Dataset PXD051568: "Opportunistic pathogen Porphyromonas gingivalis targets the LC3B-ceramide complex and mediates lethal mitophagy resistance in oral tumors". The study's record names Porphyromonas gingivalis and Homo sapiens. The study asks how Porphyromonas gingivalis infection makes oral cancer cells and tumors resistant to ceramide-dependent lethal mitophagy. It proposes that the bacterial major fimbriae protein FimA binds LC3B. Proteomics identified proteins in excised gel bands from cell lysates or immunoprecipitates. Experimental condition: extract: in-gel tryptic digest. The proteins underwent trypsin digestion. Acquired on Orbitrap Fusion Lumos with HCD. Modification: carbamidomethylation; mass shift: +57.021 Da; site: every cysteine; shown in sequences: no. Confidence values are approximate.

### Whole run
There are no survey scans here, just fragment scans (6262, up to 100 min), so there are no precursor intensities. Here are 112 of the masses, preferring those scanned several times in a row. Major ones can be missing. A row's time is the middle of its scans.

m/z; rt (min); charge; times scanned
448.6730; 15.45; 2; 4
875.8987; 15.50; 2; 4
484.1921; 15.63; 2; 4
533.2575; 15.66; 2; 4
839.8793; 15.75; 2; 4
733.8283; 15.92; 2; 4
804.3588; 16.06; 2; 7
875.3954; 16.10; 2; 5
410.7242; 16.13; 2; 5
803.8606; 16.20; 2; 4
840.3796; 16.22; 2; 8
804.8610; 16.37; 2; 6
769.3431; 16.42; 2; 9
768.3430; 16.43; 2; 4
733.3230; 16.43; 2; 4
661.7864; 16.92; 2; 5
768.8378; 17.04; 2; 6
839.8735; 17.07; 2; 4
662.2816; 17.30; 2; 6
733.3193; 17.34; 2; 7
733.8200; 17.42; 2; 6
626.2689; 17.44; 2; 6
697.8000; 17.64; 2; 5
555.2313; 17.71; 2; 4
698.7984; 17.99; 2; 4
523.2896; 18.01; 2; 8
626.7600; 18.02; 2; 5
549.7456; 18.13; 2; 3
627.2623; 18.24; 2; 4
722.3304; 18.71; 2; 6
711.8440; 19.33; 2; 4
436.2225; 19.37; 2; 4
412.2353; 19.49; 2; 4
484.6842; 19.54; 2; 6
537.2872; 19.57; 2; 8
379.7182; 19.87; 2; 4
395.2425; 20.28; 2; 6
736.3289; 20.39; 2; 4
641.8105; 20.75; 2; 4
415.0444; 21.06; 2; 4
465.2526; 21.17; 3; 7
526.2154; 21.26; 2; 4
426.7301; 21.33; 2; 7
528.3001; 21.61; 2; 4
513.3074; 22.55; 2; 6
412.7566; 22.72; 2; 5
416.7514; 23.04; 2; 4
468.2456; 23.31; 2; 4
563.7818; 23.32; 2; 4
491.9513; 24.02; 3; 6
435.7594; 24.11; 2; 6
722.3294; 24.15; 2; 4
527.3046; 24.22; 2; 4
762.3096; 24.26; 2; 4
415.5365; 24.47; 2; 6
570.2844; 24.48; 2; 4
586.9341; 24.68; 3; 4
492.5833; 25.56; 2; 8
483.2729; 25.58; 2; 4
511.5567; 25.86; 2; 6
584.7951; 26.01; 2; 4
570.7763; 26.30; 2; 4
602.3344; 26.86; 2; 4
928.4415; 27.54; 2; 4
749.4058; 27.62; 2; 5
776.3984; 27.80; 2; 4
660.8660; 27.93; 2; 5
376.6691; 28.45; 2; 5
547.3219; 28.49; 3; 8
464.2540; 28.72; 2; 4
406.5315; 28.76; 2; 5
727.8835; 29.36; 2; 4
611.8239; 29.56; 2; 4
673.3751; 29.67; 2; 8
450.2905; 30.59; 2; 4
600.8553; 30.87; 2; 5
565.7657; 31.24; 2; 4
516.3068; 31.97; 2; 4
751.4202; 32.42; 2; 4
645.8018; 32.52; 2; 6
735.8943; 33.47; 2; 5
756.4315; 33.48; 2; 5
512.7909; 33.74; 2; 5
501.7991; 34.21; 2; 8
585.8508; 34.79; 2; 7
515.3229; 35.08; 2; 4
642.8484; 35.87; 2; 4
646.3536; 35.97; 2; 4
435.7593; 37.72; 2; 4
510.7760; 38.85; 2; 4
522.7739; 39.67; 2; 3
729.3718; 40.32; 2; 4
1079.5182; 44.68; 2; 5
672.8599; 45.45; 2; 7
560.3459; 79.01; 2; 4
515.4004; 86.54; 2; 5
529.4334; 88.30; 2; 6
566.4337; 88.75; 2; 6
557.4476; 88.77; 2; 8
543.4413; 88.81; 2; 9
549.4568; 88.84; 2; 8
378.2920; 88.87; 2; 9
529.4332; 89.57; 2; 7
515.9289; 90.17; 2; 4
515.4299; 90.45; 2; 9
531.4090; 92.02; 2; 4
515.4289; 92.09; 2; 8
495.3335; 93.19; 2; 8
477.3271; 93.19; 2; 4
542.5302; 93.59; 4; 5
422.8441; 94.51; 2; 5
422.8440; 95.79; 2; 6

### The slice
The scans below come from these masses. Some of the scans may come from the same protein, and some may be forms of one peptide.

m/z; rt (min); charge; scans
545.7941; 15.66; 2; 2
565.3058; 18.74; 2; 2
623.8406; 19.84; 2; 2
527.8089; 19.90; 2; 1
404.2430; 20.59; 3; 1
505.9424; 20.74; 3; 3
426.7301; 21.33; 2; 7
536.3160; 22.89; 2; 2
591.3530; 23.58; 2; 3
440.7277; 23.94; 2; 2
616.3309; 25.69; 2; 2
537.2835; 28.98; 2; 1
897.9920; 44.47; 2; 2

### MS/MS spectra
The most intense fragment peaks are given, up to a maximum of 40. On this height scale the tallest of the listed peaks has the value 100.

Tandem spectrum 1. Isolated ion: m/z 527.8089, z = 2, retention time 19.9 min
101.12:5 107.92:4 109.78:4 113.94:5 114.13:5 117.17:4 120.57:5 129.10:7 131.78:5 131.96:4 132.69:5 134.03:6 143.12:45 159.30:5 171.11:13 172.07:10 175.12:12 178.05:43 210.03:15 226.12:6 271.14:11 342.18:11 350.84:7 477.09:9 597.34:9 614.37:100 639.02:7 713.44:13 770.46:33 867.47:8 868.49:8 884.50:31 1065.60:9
Candidate sequences:
1) GINGVSPK(fo)VR 60%
2) GINGVS(fo)PKVR 30%
These differ only in where the modification sits.
Ions assigned, taking the likeliest candidate: y1+ 175.12; y5+ 614.37; y6+ 713.44; y7+ 770.46; y8+ 884.50; b2+ 171.11; b4+ 342.18; y5-NH3+ 597.34; y8-NH3+ 867.47; a2+ 143.12; internal NG 172.07; internal NGV 271.14

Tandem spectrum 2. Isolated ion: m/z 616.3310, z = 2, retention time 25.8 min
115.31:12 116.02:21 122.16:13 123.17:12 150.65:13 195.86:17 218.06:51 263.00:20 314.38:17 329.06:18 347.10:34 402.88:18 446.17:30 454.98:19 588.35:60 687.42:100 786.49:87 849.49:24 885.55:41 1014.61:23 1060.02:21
Candidate sequences:
1) GCEVVVSGK(fo)LR 60%
2) GCEVVVS(fo)GKLR 30%
These differ only in where the modification sits.
Ions assigned, taking the likeliest candidate: y5+ 588.35; y6+ 687.42; y7+ 786.49; y8+ 885.55; y9+ 1014.61; b2+ 218.06; b3+ 347.10; b4+ 446.17

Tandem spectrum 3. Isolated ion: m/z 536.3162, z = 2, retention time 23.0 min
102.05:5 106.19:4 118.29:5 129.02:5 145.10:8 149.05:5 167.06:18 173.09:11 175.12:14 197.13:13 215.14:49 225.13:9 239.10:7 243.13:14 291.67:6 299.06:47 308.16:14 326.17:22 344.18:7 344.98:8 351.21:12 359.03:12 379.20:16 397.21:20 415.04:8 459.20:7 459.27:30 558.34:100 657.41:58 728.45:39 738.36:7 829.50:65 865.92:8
Candidate sequences:
1) ELTAVVQK(fo)R 90%
Ions assigned: y1+ 175.12; y3+ 459.27; y4+ 558.34; y5+ 657.41; y6+ 728.45; y7+ 829.50; b2+ 243.13; b3+ 344.18; b2-H2O+ 225.13; b3-H2O+ 326.17; b4-H2O+ 397.21; a1+ 102.05; a2+ 215.14; internal TA-CO 145.10; internal TA 173.09

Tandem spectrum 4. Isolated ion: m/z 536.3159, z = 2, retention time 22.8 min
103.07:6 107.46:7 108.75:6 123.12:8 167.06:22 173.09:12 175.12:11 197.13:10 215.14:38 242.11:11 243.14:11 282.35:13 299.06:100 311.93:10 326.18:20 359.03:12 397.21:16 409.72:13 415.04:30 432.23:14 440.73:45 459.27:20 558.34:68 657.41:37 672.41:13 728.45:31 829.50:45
Same precursor as scan 3 and at about the same time. Shared peaks include that scan's b2+, y1+, y3+, y4+, y5+, y6+ and y7+.
Candidate sequences:
1) ELTAVVQK(fo)R 90%
Ions assigned: y1+ 175.12; y3+ 459.27; y4+ 558.34; y5+ 657.41; y6+ 728.45; y7+ 829.50; b2+ 243.14; b3-H2O+ 326.18; b4-H2O+ 397.21; a2+ 215.14; internal TA 173.09

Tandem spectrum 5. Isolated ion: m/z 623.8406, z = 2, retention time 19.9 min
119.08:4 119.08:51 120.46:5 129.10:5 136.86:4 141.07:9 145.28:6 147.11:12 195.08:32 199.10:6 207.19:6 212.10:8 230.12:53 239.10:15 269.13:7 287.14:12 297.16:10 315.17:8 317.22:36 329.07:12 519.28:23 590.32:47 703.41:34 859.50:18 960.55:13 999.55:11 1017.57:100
Candidate sequences:
1) TQGTK(fo)IASDGLK 90%
Ions assigned: y1+ 147.11; y3+ 317.22; y5+ 519.28; y6+ 590.32; y7+ 703.41; y8+ 859.50; y9+ 960.55; y10+ 1017.57; b2+ 230.12; b3+ 287.14; y1-H2O+ 129.10; y10-H2O+ 999.55; b2-H2O+ 212.10; b3-H2O+ 269.13; internal GTK(fo)-H2O 297.16; internal GTK(fo) 315.17

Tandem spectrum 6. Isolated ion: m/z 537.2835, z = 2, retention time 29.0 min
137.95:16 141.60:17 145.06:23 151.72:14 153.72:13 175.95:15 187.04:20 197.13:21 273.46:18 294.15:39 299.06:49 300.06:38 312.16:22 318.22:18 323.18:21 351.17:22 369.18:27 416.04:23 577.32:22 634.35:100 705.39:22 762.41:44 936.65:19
Candidate sequences:
1) (pyro)-QLSGAGSETLK 90%
Ions assigned: y5+ 577.32; y6+ 634.35; y7+ 705.39; y8+ 762.41; b3+ 312.16; b4+ 369.18; b3-H2O+ 294.15; b4-H2O+ 351.17; a2+ 197.13; internal SG 145.06

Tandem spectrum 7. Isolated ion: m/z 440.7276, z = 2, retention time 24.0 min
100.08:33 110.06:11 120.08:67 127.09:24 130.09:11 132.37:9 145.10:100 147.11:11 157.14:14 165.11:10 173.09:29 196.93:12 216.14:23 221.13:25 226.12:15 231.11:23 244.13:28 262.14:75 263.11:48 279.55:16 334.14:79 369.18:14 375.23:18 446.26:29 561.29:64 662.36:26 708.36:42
Candidate sequences:
1) ATFDAIS(fo)K 90%
Ions assigned: y1+ 147.11; y2+ 262.14; y3+ 375.23; y4+ 446.26; y5+ 561.29; y6+ 708.36; b2+ 173.09; y1-NH3+ 130.09; y2-H2O+ 244.13; a2+ 145.10; internal FD 263.11; internal FDA 334.14; F immonium 120.08

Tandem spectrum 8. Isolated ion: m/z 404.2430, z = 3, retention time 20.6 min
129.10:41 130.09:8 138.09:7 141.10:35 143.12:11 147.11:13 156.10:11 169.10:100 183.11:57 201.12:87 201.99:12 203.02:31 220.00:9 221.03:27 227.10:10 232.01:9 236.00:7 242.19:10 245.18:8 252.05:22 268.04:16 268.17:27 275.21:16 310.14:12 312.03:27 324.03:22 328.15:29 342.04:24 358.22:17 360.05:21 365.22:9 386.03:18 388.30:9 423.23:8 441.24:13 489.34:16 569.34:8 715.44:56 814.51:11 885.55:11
Candidate sequences:
1) EVPAVPETLKK 99%
Ions assigned: y1+ 147.11; y2+ 275.21; y3+ 388.30; y4+ 489.34; y4++ 245.18; y6+ 715.44; y6++ 358.22; y7+ 814.51; y8+ 885.55; y1-H2O+ 129.10; y1-NH3+ 130.09; a2+ 201.12; internal VPA 268.17; internal PET-H2O 310.14; internal PET 328.15; internal PAVP 365.22; internal PETL 441.24

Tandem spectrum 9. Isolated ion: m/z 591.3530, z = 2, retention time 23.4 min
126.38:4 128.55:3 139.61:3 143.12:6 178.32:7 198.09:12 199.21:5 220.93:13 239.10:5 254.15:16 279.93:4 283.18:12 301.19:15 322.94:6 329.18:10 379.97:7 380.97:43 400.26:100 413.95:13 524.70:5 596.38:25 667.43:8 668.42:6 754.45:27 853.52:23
Candidate sequences:
1) GTGIVSAPVPK(fo)K 35%
Ions assigned: y3+ 400.26; y5+ 596.38; y7+ 754.45; y8+ 853.52; b4+ 329.18; b3-H2O+ 198.09; a4+ 301.19; internal PK(fo) 254.15

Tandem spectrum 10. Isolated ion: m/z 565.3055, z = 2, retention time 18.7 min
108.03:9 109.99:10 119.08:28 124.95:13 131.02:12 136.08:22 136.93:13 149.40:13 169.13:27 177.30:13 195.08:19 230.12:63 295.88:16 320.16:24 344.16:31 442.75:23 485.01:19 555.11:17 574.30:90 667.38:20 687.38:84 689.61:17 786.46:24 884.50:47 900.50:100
Candidate sequences:
1) TQNVLGEK(fo)GR 40%
Ions assigned: y5+ 574.30; y6+ 687.38; y7+ 786.46; y8+ 900.50; b2+ 230.12; b3+ 344.16

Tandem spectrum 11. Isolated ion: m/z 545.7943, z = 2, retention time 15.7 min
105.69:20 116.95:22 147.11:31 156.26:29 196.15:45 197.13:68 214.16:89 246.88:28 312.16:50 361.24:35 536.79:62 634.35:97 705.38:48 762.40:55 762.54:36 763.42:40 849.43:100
Relative to scan 6, this peptide measures about 17.02 Da heavier. Shared peaks include scan 6's y6+, y7+ and y8+.
Candidate sequences:
1) QLSGAGSETLK 99%
Ions assigned: y1+ 147.11; y3+ 361.24; y6+ 634.35; y7+ 705.38; y8+ 762.40; y9+ 849.43; b3-NH3+ 312.16; a2+ 214.16; precursor-H2O++ 536.79

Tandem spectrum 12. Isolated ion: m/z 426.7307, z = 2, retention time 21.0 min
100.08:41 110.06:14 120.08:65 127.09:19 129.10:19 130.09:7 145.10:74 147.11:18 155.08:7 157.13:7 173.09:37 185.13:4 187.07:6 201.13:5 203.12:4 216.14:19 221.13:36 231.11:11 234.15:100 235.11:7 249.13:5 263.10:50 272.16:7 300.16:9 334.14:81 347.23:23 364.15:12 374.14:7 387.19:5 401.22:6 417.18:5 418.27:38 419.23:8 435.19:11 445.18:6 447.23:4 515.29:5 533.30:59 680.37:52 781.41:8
Relative to scan 7, the neutral mass is about 27.99 Da lighter. The peaks in common include that scan's b2+ and y1+. Moved by the same mass: scan 7's y2+ to 234.15, y3+ to 347.23, y4+ to 418.27, y5+ to 533.30, y6+ to 680.37.
Candidate sequences:
1) ATFDAISK 99%
Ions assigned: y1+ 147.11; y2+ 234.15; y3+ 347.23; y4+ 418.27; y5+ 533.30; y6+ 680.37; y7+ 781.41; b2+ 173.09; b4+ 435.19; y1-H2O+ 129.10; y1-NH3+ 130.09; y2-H2O+ 216.14; y4-NH3++ 201.13; y5-H2O+ 515.29; b2-H2O+ 155.08; b4-H2O+ 417.18; a2+ 145.10; internal AI-CO 157.13; internal AI 185.13; internal DA 187.07; internal TF-CO 221.13; internal TF-H2O 231.11; internal FD-CO 235.11; internal TF 249.13; internal FD 263.10; internal AIS 272.16; internal DAI 300.16; internal FDA 334.14; internal TFD 364.15; internal DAIS 387.19; internal FDAI 447.23; F immonium 120.08

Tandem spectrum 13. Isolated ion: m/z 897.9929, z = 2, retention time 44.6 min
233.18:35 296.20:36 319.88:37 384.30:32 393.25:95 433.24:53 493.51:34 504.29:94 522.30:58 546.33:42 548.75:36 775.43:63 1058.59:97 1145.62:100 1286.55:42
Candidate sequences:
1) IFSRKEIHNFFLDK with an M+1 precursor 30%
2) IFSRKEIHN(deam)FFLDK 5%
Deamidation and a 13C precursor both add about 1 Da.
Ions assigned, taking the likeliest candidate: y4+ 522.30; b4+ 504.29

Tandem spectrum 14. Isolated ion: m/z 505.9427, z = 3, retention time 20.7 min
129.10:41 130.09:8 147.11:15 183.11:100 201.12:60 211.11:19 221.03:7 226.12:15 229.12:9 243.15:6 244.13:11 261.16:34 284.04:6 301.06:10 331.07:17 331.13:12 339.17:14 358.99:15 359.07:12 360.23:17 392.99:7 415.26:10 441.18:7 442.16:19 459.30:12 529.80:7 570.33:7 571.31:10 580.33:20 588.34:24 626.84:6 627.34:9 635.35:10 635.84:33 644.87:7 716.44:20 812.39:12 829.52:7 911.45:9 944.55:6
Candidate sequences:
1) EVQTNDLKEVVNK 99%
Ions assigned: y1+ 147.11; y2+ 261.16; y3+ 360.23; y4+ 459.30; y5+ 588.34; y6+ 716.44; y7+ 829.52; y7++ 415.26; y8+ 944.55; y9++ 529.80; y10++ 580.33; b2+ 229.12; y1-H2O+ 129.10; y1-NH3+ 130.09; y2-H2O+ 243.15; y2-NH3+ 244.13; y5-H2O+ 570.33; y5-NH3+ 571.31; y11-H2O++ 635.35; y11-NH3++ 635.84; b2-H2O+ 211.11; b3-H2O+ 339.17; b8-NH3+ 911.45; a2+ 201.12; internal TND 331.13

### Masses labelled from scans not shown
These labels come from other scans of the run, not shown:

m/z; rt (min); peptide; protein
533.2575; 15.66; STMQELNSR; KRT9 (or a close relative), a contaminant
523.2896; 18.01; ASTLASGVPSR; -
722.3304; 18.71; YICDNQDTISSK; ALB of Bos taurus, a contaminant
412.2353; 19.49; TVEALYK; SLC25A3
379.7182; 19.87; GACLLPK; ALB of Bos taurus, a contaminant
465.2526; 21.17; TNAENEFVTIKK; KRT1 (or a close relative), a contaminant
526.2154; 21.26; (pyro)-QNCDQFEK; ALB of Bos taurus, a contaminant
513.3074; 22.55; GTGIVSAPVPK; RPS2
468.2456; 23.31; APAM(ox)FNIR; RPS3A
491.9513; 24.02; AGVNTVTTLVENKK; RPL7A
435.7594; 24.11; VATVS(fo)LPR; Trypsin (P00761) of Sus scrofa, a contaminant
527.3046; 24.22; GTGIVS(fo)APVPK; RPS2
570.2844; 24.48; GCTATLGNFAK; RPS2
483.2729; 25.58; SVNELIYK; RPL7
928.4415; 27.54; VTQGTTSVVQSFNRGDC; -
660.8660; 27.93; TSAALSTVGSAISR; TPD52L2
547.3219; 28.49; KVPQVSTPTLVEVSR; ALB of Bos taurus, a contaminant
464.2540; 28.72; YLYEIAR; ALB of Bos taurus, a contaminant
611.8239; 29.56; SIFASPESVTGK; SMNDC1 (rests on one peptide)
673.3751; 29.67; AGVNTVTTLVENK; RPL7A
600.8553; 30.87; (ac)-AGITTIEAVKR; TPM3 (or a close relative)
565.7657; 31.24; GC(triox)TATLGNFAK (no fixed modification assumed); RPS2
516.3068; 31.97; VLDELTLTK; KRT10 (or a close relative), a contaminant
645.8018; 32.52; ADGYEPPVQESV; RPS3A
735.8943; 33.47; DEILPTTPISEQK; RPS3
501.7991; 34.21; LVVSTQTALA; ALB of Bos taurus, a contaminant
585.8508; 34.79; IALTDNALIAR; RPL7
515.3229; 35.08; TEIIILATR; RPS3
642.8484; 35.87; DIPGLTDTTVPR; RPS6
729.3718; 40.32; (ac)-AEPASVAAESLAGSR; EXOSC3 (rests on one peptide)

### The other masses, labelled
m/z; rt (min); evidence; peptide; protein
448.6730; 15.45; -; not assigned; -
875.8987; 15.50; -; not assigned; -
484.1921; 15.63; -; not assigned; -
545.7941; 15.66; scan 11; QLSGAGSETLK; NUBPL
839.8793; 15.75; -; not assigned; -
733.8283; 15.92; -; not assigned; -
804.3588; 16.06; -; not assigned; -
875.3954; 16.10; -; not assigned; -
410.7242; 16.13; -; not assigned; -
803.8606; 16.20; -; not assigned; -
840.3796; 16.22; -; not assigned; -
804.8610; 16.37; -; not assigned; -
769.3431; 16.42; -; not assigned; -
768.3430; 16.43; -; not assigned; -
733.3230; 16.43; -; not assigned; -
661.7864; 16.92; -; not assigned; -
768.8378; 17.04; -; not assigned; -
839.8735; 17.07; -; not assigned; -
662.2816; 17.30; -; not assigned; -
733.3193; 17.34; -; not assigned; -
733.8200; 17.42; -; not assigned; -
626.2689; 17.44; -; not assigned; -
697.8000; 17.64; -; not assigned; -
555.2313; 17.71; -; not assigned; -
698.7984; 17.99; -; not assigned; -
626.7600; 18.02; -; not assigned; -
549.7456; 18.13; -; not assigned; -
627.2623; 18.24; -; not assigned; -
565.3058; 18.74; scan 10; TQNVLGEK(fo)GR (only a guess); RPS3, if the peptide is right
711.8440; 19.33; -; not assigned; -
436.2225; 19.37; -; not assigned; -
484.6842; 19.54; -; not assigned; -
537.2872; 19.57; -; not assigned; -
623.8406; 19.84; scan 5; TQGTK(fo)IASDGLK; RPS3A
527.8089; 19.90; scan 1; GINGVSPK(fo)VR (site uncertain); RPL7
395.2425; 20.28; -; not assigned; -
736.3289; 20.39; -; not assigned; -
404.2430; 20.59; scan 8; EVPAVPETLKK; RPL7
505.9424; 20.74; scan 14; EVQTNDLKEVVNK; RPS3A
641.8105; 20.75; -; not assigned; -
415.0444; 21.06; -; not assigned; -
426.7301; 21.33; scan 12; ATFDAISK; RPS2
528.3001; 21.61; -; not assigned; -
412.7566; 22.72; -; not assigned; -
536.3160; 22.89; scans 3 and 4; ELTAVVQK(fo)R; RPS3
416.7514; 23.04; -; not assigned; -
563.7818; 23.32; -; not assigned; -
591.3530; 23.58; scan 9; GTGIVSAPVPK(fo)K (only a guess); RPS2, if the peptide is right
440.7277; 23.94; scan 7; ATFDAIS(fo)K; RPS2
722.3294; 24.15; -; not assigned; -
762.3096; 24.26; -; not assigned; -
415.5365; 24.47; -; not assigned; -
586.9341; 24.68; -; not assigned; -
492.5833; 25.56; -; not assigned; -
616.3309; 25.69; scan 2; GCEVVVSGK(fo)LR (site uncertain); RPS3
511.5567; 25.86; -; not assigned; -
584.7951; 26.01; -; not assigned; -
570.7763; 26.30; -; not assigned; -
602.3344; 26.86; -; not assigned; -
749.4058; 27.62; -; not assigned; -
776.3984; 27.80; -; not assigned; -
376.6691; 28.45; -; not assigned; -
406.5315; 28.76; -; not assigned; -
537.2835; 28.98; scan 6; (pyro)-QLSGAGSETLK; NUBPL
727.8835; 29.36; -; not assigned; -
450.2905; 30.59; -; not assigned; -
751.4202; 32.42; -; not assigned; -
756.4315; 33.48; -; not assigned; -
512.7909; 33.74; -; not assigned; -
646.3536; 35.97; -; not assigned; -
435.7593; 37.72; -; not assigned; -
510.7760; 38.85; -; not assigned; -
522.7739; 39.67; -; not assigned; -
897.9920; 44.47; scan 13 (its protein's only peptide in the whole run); IFSRKEIHNFFLDK with an M+1 precursor (only a guess); site-specific DNA-methyltransferase (cytosine-N(4)-specific) (A0AAE9X9G2), if the peptide is right (rests on one peptide)
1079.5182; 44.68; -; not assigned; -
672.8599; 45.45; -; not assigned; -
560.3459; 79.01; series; probably an ethoxylated polymer, one of a series 44.026 Da apart in neutral mass; -
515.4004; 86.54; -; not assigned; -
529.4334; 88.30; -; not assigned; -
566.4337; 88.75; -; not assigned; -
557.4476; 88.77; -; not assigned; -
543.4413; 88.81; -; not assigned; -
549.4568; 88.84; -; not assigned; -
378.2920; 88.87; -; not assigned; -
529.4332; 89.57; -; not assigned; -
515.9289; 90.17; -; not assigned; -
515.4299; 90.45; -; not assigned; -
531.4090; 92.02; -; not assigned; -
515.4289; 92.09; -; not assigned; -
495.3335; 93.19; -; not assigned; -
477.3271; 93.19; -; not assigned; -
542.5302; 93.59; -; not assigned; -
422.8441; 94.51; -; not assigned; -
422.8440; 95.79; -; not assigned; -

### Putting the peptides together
- Scans 1 and 8: 2 peptides of Large ribosomal subunit protein uL30 (RPL7, P18124). These scans cover residues 10-20 and 97-106 of its 248 residues.
- Scans 2, 3 and 4: 2 peptides of Small ribosomal subunit protein uS3 (RPS3, P23396). These scans cover residues 68-76 and 133-143 of its 243 residues. Scan 10 may belong here too.
- Scans 5 and 14: 2 peptides of Small ribosomal subunit protein eS1 (RPS3A, P61247). These scans cover residues 52-63 and 175-187 of its 264 residues.